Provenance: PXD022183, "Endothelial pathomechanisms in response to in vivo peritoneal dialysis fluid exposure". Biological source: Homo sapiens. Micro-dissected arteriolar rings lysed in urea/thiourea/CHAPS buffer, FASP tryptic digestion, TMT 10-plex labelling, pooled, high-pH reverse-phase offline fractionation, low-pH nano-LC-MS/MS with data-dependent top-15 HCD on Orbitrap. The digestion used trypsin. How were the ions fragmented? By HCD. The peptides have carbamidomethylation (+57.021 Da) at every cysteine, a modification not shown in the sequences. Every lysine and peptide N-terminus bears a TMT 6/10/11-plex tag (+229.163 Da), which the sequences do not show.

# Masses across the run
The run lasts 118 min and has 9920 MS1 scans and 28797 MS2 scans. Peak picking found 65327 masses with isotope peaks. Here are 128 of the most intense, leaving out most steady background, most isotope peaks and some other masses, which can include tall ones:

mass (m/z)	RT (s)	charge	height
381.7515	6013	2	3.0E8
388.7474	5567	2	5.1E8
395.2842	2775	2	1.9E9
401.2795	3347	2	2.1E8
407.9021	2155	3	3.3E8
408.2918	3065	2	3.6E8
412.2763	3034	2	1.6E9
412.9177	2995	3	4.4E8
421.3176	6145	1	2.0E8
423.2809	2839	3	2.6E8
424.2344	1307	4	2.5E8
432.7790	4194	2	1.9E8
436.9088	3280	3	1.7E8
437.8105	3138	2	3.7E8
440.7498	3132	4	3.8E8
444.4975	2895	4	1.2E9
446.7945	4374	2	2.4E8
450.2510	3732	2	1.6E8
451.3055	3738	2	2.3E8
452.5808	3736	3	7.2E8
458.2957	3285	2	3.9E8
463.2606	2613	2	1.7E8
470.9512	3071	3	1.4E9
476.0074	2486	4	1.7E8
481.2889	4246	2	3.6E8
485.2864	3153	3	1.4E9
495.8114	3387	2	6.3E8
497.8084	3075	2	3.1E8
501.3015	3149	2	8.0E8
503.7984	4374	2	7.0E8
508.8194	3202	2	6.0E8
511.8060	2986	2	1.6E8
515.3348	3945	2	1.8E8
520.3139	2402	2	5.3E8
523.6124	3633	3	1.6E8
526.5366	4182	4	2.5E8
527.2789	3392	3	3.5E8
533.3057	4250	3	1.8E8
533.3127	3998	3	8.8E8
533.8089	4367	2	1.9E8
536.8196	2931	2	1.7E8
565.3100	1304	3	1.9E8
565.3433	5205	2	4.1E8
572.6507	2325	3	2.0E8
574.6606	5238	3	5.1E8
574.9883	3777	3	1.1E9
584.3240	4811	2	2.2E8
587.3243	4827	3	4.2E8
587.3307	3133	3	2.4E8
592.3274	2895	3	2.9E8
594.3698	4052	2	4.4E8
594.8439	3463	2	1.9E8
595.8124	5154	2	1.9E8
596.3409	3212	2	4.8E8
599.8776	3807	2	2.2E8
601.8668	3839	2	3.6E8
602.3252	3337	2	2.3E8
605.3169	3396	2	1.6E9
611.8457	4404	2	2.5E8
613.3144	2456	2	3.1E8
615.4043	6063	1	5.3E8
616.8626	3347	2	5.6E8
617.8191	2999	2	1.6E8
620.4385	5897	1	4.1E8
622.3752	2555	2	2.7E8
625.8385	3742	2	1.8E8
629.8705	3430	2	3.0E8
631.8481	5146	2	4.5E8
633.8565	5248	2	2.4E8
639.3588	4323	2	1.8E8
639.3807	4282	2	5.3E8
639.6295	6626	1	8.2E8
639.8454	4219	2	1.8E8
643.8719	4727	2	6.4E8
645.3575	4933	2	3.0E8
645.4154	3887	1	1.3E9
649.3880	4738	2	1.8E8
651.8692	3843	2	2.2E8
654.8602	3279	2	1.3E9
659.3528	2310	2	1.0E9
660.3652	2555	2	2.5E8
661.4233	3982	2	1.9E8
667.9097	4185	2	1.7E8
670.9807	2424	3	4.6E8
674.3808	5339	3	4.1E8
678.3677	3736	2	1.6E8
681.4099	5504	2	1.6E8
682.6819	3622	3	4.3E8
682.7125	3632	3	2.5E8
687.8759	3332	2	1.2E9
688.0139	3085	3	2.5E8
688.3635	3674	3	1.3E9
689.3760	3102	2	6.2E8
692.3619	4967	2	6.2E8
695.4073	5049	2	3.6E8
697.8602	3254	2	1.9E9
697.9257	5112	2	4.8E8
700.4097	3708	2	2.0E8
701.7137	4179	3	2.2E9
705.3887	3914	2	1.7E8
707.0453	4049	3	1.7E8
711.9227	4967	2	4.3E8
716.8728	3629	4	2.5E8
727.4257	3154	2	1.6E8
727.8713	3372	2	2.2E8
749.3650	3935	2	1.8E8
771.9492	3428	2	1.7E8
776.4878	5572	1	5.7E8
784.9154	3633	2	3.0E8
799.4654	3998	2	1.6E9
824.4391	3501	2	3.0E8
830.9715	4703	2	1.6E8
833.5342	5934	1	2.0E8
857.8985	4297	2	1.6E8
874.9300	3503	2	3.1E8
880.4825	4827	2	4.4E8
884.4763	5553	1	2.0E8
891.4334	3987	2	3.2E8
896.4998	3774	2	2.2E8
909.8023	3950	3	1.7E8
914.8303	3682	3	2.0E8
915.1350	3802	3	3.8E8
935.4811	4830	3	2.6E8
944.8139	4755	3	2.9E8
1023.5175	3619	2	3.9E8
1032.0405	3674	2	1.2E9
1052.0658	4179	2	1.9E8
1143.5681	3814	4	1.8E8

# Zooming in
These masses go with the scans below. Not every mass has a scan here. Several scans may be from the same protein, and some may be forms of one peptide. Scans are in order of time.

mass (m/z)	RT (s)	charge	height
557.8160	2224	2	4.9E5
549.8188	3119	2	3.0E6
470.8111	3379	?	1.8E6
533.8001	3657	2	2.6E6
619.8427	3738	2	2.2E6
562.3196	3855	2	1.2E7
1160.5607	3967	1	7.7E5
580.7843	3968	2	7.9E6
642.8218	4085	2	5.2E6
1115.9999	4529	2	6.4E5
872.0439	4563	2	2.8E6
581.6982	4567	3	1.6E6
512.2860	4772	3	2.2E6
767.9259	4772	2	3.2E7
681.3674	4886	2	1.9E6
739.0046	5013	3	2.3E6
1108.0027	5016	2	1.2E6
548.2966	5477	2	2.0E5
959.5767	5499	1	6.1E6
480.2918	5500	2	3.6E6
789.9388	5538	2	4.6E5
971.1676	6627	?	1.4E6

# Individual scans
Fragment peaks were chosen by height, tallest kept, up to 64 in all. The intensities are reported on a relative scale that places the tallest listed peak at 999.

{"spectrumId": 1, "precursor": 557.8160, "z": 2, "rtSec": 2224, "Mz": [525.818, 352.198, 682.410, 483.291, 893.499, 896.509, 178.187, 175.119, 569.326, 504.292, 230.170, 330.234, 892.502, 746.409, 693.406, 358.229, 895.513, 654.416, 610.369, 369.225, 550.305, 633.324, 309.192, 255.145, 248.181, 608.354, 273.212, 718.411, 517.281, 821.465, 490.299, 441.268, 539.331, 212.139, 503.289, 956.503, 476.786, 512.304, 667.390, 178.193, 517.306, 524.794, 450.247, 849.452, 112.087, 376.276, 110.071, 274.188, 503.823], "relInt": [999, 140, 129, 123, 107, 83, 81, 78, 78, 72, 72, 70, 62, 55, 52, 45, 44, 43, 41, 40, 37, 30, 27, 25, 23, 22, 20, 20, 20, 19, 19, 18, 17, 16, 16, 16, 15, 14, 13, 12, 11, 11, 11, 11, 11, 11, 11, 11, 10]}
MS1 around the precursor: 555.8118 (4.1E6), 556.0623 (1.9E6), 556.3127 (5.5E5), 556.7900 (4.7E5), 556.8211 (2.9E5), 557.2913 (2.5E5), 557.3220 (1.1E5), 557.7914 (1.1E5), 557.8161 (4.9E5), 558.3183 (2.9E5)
Candidate peptides:
  QM[Oxidation]AGLPPR, probability 99%
Annotation: 112.087: R-NH3 immonium, 175.119: y1, 230.170: cleaved tag, 255.145: y2-NH3, 330.234: a1, 352.198: y3-NH3, 358.229: b1, 369.225: y3, 441.268: b2-CH4SO, 512.304: b3-CH4SO, 525.818: p-CH4SO 2+, 539.331: y5, 569.326: b4-CH4SO, 610.369: y6, 633.324: b4, 682.410: b5-CH4SO, 693.406: y7-CH4SO, 718.411: a5, 746.409: b5

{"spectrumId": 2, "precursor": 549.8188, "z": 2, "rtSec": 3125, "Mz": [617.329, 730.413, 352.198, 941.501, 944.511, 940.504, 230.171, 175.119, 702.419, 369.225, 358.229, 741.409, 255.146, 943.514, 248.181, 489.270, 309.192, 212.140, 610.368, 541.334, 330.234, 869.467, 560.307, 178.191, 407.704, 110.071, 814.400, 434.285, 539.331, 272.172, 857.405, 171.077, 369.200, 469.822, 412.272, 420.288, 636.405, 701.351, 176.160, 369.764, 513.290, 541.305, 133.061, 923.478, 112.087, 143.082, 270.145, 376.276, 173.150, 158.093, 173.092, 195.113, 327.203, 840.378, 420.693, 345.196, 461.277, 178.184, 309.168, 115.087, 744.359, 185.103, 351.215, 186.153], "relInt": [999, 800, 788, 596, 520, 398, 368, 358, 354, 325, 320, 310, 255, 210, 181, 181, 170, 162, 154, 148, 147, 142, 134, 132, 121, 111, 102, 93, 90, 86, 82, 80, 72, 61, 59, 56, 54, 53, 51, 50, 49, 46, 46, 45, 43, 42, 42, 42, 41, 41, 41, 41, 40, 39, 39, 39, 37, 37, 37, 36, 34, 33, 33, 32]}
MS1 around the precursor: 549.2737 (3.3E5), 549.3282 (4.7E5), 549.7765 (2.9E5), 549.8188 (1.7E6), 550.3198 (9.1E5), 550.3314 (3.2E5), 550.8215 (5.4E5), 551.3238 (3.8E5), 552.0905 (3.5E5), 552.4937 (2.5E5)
Compared with scan 1, this peptide measures about 15.99 Da lighter. Recurring here: that scan's b1, y1, y3, y5 and y6. Moved by the same mass: that scan's b4 to 617.329, b5 to 730.413.
Candidate peptides:
  QMAGLPPR, probability 99%
Annotation: 112.087: R-NH3 immonium, 158.093: y1-NH3, 175.119: y1, 195.113: PP internal, 230.171: cleaved tag, 255.146: y2-NH3, 272.172: y2, 330.234: a1, 351.215: y3-H2O, 352.198: y3-NH3, 358.229: b1, 369.225: y3, 461.277: a2, 489.270: b2, 539.331: y5, 541.305: p-NH3 2+, 560.307: b3, 610.368: y6, 617.329: b4, 702.419: a5, 730.413: b5, 741.409: y7

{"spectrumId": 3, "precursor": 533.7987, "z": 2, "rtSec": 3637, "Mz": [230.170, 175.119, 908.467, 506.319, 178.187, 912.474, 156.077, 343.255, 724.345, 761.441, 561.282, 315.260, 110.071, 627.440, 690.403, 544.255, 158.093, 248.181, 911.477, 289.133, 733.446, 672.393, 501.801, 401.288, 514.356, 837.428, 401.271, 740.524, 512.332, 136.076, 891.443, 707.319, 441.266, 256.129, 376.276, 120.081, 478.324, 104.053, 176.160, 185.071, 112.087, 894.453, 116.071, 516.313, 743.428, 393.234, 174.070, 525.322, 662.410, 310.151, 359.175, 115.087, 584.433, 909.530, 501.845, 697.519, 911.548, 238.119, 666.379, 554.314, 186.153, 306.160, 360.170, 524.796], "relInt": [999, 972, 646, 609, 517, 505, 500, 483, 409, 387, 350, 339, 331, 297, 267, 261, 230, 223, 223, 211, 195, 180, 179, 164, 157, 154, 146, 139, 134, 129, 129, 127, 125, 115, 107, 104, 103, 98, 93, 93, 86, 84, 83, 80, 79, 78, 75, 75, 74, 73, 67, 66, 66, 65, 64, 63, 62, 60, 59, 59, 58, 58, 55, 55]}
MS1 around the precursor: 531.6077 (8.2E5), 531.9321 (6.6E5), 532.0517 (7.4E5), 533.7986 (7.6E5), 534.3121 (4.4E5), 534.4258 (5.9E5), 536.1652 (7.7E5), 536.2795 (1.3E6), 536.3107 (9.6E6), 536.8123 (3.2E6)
Candidate peptides:
  IYPSAMR, probability 99%
Annotation: 104.053: M immonium, 112.087: R-NH3 immonium, 136.076: Y immonium, 158.093: y1-NH3, 175.119: y1, 230.170: cleaved tag, 238.119: PSA-H2O internal, 256.129: PSA internal, 289.133: y2-NH3, 306.160: y2, 315.260: a1, 343.255: b1, 360.170: y3-NH3, 478.324: a2, 506.319: b2, 524.796: p-H2O 2+, 544.255: y5-NH3, 561.282: y5, 662.410: a4, 672.393: b4-H2O, 690.403: b4, 707.319: y6-NH3, 724.345: y6, 733.446: a5, 743.428: b5-H2O, 761.441: b5

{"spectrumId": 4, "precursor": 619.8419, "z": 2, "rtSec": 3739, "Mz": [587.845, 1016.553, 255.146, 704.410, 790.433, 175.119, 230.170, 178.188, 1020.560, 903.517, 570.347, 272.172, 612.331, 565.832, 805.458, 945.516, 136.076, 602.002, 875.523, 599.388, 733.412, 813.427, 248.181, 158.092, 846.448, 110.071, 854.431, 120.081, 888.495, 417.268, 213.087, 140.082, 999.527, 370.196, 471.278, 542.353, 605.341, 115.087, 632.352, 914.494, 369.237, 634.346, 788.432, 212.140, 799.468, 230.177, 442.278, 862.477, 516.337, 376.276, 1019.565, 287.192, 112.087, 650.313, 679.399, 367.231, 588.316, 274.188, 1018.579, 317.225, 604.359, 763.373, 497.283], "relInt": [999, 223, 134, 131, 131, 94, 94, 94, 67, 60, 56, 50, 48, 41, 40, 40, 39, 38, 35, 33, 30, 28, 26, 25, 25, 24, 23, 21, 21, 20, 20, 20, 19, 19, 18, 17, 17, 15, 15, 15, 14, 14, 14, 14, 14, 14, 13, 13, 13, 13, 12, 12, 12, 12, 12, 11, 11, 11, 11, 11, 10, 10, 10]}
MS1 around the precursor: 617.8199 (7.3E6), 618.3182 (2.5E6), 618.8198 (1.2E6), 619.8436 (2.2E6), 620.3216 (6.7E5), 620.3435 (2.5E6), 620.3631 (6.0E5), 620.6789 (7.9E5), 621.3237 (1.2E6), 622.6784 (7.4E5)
Candidate peptides:
  GM[Oxidation]TVYGLPR, probability 99%
Annotation: 112.087: R-NH3 immonium, 136.076: Y immonium, 158.092: y1-NH3, 175.119: y1, 230.170: cleaved tag, 255.146: y2-NH3, 272.172: y2, 287.192: b1, 442.278: y4, 471.278: b3-CH4SO, 570.347: b4-CH4SO, 587.845: p-CH4SO 2+, 588.316: y5-NH3, 605.341: y5, 634.346: b4, 704.410: y6, 733.412: b5-CH4SO, 788.432: y7-NH3, 790.433: b6-CH4SO, 805.458: y7, 854.431: b6, 888.495: y8-CH4SO, 903.517: b7-CH4SO

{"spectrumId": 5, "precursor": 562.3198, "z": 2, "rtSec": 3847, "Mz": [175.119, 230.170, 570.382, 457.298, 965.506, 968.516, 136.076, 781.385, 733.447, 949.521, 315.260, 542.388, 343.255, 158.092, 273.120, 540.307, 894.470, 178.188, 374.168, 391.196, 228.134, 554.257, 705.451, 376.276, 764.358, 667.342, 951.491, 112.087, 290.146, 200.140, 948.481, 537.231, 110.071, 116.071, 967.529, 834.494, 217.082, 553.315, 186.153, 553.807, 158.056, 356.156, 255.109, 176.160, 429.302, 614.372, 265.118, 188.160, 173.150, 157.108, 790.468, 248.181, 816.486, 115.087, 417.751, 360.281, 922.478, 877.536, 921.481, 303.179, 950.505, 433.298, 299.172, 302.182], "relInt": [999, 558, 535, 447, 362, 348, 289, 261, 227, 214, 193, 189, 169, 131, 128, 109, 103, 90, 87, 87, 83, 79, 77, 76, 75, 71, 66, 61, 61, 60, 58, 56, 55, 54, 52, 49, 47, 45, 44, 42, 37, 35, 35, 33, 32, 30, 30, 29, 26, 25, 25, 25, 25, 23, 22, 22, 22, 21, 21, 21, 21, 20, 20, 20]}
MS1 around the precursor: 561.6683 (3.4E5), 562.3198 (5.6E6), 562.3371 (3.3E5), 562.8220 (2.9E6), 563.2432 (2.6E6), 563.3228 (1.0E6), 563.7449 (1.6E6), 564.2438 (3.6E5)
Candidate peptides:
  INLYTDR, probability 99%
Annotation: 112.087: R-NH3 immonium, 136.076: Y immonium, 157.108: y1-H2O, 158.092: y1-NH3, 175.119: y1, 200.140: NL-CO internal, 217.082: TD internal, 228.134: NL internal, 230.170: cleaved tag, 265.118: YT internal, 273.120: y2-NH3, 290.146: y2, 315.260: a1, 343.255: b1, 374.168: y3-NH3, 391.196: y3, 429.302: a2, 457.298: b2, 537.231: y4-NH3, 542.388: a3, 553.315: p-H2O 2+, 553.807: p-NH3 2+, 554.257: y4, 570.382: b3, 667.342: y5, 705.451: a4, 733.447: b4, 764.358: y6-NH3, 781.385: y6, 816.486: b5-H2O, 834.494: b5, 949.521: b6

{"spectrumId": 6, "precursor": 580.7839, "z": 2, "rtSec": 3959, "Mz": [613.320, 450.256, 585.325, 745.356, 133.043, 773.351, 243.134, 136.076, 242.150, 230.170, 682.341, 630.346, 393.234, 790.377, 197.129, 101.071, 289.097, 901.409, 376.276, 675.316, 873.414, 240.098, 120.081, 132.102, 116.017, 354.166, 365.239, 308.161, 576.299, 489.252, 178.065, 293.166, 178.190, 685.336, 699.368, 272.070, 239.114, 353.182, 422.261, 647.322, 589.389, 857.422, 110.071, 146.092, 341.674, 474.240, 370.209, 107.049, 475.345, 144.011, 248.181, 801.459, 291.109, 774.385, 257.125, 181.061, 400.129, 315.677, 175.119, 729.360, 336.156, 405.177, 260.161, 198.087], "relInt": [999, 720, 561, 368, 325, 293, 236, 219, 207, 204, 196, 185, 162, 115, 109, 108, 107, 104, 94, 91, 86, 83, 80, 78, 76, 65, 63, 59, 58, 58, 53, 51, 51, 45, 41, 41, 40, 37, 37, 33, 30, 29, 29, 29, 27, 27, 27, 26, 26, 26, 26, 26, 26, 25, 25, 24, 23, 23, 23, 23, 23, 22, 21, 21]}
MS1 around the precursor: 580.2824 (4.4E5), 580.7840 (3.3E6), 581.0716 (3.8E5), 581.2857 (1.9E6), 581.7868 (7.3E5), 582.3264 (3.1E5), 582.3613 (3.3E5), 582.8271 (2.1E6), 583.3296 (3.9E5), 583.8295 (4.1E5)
Candidate peptides:
  YGYCQQL, probability 98%
Annotation: 101.071: Q immonium, 132.102: y1, 133.043: C(cam) immonium, 136.076: Y immonium, 230.170: cleaved tag, 242.150: y2-H2O, 243.134: y2-NH3, 257.125: QQ internal, 260.161: y2, 289.097: CQ internal, 365.239: a1, 370.209: y3-H2O, 393.234: b1, 422.261: a2, 450.256: b2, 585.325: a3, 613.320: b3, 745.356: a4, 773.351: b4, 873.414: a5, 901.409: b5

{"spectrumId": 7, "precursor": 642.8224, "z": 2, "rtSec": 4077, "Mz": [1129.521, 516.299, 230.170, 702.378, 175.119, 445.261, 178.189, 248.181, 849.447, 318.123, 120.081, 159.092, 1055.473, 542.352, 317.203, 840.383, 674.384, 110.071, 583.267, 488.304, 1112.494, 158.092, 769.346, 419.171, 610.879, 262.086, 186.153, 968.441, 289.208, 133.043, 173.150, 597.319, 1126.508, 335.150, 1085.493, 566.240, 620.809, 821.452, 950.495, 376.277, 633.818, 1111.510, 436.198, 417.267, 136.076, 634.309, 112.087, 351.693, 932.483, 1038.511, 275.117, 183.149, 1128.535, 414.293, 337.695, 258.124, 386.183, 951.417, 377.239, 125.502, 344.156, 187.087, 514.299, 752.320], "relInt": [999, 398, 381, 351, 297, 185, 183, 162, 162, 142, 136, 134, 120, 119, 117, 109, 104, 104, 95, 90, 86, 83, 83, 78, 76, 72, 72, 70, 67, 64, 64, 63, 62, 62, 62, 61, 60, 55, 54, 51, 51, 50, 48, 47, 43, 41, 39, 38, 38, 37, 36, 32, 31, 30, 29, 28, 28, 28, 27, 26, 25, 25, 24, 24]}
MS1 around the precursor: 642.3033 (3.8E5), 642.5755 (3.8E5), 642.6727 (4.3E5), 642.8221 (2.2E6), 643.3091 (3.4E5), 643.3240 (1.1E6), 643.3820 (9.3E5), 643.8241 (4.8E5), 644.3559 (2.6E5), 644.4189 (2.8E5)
Candidate peptides:
  SQAWFTCR, probability 99%
Annotation: 112.087: R-NH3 immonium, 120.081: F immonium, 133.043: C(cam) immonium, 158.092: y1-NH3, 159.092: W immonium, 175.119: y1, 230.170: cleaved tag, 258.124: AW internal, 262.086: TC internal, 289.208: a1, 317.203: b1, 318.123: y2-NH3, 335.150: y2, 386.183: QAW internal, 417.267: a2, 419.171: y3-NH3, 436.198: y3, 445.261: b2, 488.304: a3, 516.299: b3, 566.240: y4-NH3, 583.267: y4, 633.818: p-H2O 2+, 634.309: p-NH3 2+, 674.384: a4, 702.378: b4, 752.320: y5-NH3, 769.346: y5, 821.452: a5, 840.383: y6, 849.447: b5, 932.483: b6-H2O, 950.495: b6, 951.417: y7-NH3, 968.441: y7

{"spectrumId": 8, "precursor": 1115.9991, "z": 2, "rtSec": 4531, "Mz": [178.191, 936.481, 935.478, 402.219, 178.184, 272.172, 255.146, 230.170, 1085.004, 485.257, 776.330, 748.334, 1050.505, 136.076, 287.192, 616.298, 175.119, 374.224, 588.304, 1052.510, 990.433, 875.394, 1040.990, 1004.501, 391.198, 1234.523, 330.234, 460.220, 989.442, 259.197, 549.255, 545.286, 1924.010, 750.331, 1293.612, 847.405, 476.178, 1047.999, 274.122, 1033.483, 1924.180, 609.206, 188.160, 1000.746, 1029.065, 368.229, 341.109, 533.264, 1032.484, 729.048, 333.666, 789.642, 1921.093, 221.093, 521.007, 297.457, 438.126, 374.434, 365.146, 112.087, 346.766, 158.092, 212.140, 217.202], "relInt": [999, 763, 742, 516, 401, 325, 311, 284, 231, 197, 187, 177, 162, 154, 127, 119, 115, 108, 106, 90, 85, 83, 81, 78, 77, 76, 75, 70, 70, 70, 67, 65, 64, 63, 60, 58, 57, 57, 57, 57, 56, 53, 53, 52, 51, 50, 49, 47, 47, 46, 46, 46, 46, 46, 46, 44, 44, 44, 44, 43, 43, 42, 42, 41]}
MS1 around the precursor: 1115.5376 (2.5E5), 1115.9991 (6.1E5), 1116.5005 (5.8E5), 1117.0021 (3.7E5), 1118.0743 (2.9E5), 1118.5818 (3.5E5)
Candidate peptides:
  GDM[Oxidation]MCVNQN[Deamidated]GGYLCIPR, probability 60%
  none of these, probability 40%
Annotation: 112.087: R-NH3 immonium, 136.076: Y immonium, 158.092: y1-NH3, 175.119: y1, 230.170: cleaved tag, 255.146: y2-NH3, 259.197: a1, 272.172: y2, 287.192: b1, 368.229: y3-NH3, 374.224: a2, 391.198: GGYL internal, 402.219: b2, 485.257: b3-CH4SO, 545.286: y4, 549.255: b3, 616.298: b4-CH4SO, 776.330: b5-CH4SO, 875.394: b6-CH4SO, 935.478: y8, 936.481: y8 13C, 989.442: b7-CH4SO, 1033.483: y9-NH3, 1050.505: y9

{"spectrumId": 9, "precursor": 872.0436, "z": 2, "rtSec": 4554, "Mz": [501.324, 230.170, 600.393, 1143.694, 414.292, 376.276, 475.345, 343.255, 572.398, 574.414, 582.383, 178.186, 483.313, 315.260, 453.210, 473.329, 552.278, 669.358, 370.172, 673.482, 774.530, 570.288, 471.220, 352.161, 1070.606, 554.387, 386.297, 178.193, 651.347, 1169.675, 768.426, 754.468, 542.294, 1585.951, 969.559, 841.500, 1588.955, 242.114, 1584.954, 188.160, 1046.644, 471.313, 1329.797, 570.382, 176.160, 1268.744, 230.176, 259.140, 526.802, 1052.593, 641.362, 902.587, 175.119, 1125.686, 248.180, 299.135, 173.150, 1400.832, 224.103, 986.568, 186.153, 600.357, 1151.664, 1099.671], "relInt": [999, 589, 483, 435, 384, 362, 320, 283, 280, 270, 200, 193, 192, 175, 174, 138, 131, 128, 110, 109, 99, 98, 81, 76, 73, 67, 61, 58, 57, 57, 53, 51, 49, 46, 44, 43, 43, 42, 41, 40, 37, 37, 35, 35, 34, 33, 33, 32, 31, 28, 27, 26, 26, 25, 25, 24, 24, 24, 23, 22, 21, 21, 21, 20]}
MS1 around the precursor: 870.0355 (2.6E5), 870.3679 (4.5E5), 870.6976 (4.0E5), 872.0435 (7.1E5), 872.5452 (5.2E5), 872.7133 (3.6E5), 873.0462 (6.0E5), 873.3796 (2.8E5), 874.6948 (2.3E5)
Candidate peptides:
  LASVPGSQTVVVK, probability 99%
Annotation: 224.103: PGS-H2O internal, 230.170: cleaved tag, 242.114: PGS internal, 315.260: a1, 343.255: b1, 370.172: PGSQ internal, 376.276: y1, 386.297: a2, 414.292: b2, 471.220: PGSQT internal, 473.329: a3, 475.345: y2, 483.313: b3-H2O, 501.324: b3, 570.288: PGSQTV internal, 572.398: a4, 574.414: y3, 582.383: b4-H2O, 600.393: b4, 673.482: y4, 754.468: b6, 774.530: y5, 841.500: b7, 902.587: y6, 969.559: b8, 1046.644: y8, 1052.593: b9-H2O, 1070.606: b9, 1125.686: y9-H2O, 1143.694: y9, 1151.664: b10-H2O, 1169.675: b10, 1268.744: b11, 1329.797: y11, 1400.832: y12

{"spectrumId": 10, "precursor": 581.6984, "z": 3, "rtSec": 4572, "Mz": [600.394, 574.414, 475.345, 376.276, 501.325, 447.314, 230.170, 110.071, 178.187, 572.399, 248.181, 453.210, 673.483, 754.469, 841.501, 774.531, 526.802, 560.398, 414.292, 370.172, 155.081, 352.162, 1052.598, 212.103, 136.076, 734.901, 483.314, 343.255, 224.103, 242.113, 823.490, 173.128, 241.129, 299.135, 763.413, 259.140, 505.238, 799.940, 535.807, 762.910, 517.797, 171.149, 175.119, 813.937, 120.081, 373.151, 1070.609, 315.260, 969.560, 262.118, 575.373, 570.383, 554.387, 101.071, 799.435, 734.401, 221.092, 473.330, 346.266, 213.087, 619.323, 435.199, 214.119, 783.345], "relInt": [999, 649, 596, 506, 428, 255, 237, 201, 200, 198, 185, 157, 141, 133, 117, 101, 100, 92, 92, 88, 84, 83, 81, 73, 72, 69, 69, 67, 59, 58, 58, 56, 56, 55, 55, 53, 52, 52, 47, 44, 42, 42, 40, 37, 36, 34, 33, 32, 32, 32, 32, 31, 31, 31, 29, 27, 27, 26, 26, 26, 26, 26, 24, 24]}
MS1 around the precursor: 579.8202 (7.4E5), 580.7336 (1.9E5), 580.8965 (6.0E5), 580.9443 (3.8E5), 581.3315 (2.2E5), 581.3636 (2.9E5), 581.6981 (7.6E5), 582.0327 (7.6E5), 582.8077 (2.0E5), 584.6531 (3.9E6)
The same neutral mass as scan 9, in a different charge state and at about the same time. Recurring here: that scan's b7, b8, b9, y1, y2, y3, y4 and y5.
Candidate peptides:
  LASVPGSQTVVVK, probability 99%
Annotation: 101.071: Q immonium, 155.081: PG internal, 224.103: PGS-H2O internal, 230.170: cleaved tag, 242.113: PGS internal, 315.260: a1, 343.255: b1, 370.172: PGSQ internal, 376.276: y1, 414.292: b2, 473.330: a3, 475.345: y2, 483.314: b3-H2O, 501.325: b3, 572.399: a4, 574.414: y3, 600.394: b4, 673.483: y4, 754.469: b6, 774.531: y5, 823.490: b7-H2O, 841.501: b7, 969.560: b8, 1052.598: b9-H2O, 1070.609: b9

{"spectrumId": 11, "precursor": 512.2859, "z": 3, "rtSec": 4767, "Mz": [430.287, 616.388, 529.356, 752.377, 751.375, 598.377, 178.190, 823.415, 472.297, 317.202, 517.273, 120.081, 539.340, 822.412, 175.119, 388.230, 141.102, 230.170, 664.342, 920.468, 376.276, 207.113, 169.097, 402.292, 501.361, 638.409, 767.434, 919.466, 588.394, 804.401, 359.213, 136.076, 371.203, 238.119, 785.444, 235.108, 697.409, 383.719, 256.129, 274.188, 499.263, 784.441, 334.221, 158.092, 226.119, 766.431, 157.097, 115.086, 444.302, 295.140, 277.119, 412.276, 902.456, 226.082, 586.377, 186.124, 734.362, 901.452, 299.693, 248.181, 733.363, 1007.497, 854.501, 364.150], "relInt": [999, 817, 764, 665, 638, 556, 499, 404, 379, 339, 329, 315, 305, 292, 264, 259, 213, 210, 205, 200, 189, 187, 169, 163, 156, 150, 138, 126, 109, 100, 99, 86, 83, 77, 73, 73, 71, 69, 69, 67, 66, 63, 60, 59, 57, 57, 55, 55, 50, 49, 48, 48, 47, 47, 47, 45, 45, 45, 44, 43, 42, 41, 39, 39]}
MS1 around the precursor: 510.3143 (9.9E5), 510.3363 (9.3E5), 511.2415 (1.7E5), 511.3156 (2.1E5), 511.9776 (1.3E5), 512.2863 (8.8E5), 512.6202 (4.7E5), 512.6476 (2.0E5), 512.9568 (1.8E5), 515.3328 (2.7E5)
Candidate peptides:
  SLVSPASFENVR, probability 99%
Annotation: 120.081: F immonium, 141.102: PA-CO internal, 158.092: y1-NH3, 169.097: PA internal, 175.119: y1, 207.113: SF-CO internal, 230.170: cleaved tag, 235.108: SF internal, 238.119: SPA-H2O internal, 256.129: SPA internal, 274.188: y2, 277.119: FE internal, 317.202: b1, 364.150: SFE internal, 371.203: y3-NH3, 388.230: y3, 402.292: a2, 412.276: b2-H2O, 430.287: b2, 499.263: y4-H2O, 501.361: a3, 517.273: y4, 529.356: b3, 588.394: a4, 598.377: b4-H2O, 616.388: b4, 664.342: y5, 733.363: y6-H2O, 751.375: y6, 804.401: y7-H2O, 822.412: y7, 901.452: y8-H2O, 902.456: y8-H2O 13C, 919.466: y8

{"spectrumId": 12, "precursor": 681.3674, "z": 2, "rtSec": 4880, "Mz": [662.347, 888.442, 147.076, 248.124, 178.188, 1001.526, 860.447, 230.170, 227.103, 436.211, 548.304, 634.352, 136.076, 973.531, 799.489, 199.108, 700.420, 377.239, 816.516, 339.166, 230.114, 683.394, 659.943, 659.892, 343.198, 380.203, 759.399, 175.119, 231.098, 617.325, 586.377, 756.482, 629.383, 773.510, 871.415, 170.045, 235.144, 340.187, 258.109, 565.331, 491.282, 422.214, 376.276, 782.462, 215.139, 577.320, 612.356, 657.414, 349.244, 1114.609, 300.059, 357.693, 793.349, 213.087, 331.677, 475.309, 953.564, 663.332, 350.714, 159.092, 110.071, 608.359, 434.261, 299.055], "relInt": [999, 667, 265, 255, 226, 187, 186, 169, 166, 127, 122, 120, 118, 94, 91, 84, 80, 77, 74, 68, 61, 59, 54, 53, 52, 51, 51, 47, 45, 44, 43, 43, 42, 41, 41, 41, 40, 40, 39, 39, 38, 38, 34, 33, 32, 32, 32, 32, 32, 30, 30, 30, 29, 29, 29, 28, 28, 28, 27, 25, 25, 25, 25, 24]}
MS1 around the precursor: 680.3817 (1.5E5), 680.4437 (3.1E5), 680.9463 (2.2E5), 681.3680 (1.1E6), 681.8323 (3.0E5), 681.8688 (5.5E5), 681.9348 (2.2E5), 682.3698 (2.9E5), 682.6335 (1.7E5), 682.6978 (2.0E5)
Candidate peptides:
  FGGGNPELLTQ, probability 99%
Annotation: 147.076: y1, 199.108: PE-CO internal, 215.139: LT internal, 227.103: PE internal, 230.114: y2-H2O, 230.170: cleaved tag, 231.098: y2-NH3, 248.124: y2, 340.187: PEL internal, 343.198: y3-H2O, 349.244: a1, 377.239: b1, 434.261: b2, 491.282: b3, 548.304: b4, 634.352: a5, 662.347: b5, 759.399: b6, 860.447: a7, 871.415: b7-NH3, 888.442: b7, 973.531: a8, 1001.526: b8, 1114.609: b9

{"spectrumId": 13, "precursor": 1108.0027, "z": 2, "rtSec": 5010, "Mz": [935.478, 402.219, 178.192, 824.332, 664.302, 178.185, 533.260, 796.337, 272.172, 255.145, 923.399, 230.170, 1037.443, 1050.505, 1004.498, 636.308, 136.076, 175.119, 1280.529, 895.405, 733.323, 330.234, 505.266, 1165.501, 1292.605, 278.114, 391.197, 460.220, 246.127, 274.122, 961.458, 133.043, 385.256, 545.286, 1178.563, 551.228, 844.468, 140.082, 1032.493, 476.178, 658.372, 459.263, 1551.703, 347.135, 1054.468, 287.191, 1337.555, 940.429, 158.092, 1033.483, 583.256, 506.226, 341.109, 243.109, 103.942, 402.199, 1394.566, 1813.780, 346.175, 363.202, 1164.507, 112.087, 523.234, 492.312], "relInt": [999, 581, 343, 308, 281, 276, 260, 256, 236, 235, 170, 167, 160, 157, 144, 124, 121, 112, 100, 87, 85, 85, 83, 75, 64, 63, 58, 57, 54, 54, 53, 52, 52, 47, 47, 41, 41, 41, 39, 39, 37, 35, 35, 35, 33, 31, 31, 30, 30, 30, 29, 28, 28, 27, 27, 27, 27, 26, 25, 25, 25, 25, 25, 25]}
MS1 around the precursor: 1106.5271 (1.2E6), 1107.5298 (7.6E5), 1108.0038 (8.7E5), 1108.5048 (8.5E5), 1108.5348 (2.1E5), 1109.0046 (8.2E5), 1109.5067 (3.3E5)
Candidate peptides:
  GDMMCVNQN[Deamidated]GGYLCIPR, probability 99%
Annotation: 112.087: R-NH3 immonium, 133.043: C(cam) immonium, 136.076: Y immonium, 158.092: y1-NH3, 175.119: y1, 230.170: cleaved tag, 243.109: NQ internal, 246.127: LC-CO internal, 255.145: y2-NH3, 272.172: y2, 274.122: LC internal, 278.114: GGY internal, 287.191: b1, 385.256: y3, 391.197: GGYL internal, 402.219: b2, 505.266: a3, 533.260: b3, 545.286: y4, 636.308: a4, 658.372: y5, 664.302: b4, 796.337: a5, 824.332: b5, 895.405: a6, 923.399: b6, 935.478: y8, 1033.483: y9-NH3, 1037.443: b7, 1050.505: y9, 1165.501: b8, 1178.563: y10, 1280.529: b9, 1292.605: y11, 1337.555: b10, 1394.566: b11, 1551.703: y13, 1813.780: y15

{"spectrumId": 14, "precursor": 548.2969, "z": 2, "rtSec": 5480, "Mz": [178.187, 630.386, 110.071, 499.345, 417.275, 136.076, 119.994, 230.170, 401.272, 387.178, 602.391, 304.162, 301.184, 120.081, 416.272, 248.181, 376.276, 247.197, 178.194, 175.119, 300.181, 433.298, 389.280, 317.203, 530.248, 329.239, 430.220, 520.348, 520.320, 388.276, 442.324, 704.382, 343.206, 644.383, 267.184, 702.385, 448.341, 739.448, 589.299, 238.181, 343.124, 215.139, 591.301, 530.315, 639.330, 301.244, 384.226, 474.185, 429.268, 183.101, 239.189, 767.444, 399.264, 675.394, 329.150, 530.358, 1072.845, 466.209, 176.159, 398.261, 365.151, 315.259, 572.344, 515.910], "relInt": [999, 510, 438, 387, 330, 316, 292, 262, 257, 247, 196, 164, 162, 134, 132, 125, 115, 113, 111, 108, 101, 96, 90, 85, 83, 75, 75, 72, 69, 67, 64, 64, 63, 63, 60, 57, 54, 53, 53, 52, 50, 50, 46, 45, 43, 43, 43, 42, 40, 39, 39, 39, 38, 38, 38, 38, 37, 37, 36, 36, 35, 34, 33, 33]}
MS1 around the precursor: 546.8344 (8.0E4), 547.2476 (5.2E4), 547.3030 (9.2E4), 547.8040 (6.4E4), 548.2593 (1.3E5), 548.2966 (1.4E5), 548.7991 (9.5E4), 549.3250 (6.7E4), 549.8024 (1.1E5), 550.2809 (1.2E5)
Candidate peptides:
  VIGMHYF, probability 85%
  none of these, probability 15%
Annotation: 110.071: H immonium, 120.081: F immonium, 136.076: Y immonium, 230.170: cleaved tag, 301.244: a1, 329.150: y2, 329.239: b1, 384.226: b5 2+, 442.324: b2, 466.209: y3, 499.345: b3, 602.391: a4, 630.386: b4, 739.448: a5, 767.444: b5

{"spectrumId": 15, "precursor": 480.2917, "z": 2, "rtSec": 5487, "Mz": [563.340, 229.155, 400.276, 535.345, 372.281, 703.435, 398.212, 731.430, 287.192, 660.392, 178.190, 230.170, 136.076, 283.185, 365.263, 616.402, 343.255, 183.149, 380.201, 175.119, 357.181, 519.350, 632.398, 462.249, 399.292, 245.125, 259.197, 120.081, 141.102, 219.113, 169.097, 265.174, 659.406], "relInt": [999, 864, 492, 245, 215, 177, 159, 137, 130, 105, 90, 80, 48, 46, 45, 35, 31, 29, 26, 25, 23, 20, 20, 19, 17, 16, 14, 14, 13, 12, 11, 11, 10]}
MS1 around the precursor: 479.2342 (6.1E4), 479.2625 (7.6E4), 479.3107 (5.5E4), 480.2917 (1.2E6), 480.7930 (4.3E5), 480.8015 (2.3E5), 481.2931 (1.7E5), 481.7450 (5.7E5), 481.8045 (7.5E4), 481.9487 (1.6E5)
Candidate peptides:
  GLYPAPL, probability 90%
Annotation: 136.076: Y immonium, 141.102: PA-CO internal, 169.097: PA internal, 229.155: y2, 230.170: cleaved tag, 259.197: a1, 287.192: b1, 372.281: a2, 400.276: b2, 535.345: a3, 563.340: b3, 632.398: a4, 660.392: b4, 703.435: a5, 731.430: b5

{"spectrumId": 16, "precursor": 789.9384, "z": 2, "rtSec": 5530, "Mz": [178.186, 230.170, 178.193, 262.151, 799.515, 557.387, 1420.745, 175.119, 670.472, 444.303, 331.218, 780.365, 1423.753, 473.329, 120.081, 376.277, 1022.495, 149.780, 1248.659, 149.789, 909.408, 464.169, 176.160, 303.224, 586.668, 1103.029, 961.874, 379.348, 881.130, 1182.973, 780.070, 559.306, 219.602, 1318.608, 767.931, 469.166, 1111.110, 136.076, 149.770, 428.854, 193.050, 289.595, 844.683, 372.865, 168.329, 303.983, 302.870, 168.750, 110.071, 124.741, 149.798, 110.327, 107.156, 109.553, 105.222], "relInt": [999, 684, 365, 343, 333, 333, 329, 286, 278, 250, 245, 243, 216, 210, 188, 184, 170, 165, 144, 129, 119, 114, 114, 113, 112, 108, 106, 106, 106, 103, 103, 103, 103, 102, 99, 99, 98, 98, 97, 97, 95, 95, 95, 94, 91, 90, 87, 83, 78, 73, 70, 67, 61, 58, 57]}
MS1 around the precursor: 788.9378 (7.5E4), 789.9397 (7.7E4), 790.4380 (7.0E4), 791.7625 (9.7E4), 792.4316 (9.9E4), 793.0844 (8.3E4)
Candidate peptides:
  TLLLEFQNESR, probability 99%
Annotation: 120.081: F immonium, 175.119: y1, 230.170: cleaved tag, 262.151: y2, 303.224: a1, 331.218: b1, 444.303: b2, 557.387: b3, 670.472: b4, 780.365: y6, 799.515: b5, 909.408: y7, 1022.495: y8, 1248.659: y10

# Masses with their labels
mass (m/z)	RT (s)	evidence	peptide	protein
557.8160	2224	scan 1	QM[Oxidation]AGLPPR	MFAP5
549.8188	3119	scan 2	QMAGLPPR	MFAP5
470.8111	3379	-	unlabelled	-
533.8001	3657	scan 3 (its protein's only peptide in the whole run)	IYPSAMR	PLCL1 (rests on one peptide)
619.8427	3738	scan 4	GM[Oxidation]TVYGLPR	CNN1
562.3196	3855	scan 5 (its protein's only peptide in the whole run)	INLYTDR	FUS (rests on one peptide)
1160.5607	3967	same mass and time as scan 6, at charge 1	YGYCQQL	FBLN5
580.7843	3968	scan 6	YGYCQQL	FBLN5
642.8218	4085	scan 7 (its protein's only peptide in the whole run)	SQAWFTCR	PRG2 (rests on one peptide)
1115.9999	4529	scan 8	GDM[Oxidation]MCVNQN[Deamidated]GGYLCIPR (uncertain)	FBLN5, if the peptide is right
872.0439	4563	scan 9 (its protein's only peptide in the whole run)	LASVPGSQTVVVK	PODXL (rests on one peptide)
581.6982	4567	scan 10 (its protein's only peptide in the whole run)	LASVPGSQTVVVK	PODXL (rests on one peptide)
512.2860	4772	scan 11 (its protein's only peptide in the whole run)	SLVSPASFENVR	RAC1 (or a close relative) (rests on one peptide)
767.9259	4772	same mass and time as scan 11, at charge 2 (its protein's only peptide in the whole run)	SLVSPASFENVR	RAC1 (or a close relative) (rests on one peptide)
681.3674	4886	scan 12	FGGGNPELLTQ	HADHA
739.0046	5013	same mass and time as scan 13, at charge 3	GDMMCVNQN[Deamidated]GGYLCIPR	FBLN5
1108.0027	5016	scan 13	GDMMCVNQN[Deamidated]GGYLCIPR	FBLN5
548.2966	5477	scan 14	VIGMHYF	HADHA
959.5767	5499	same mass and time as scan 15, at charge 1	GLYPAPL	HADHA
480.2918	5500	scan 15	GLYPAPL	HADHA
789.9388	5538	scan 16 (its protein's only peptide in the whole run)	TLLLEFQNESR	PTPN12 (rests on one peptide)
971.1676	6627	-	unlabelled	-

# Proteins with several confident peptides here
- Scans 6 and 13: 2 peptides of Fibulin-5 (FBLN5, Q9UBX5). These scans cover residues 55-71 and 174-180 of its 448 residues. Scan 8 may belong here too.
- Scans 12, 14 and 15: 3 peptides of Trifunctional enzyme subunit alpha, mitochondrial (HADHA, P40939). These scans cover residues 296-302, 494-500 and 611-621 of its 763 residues.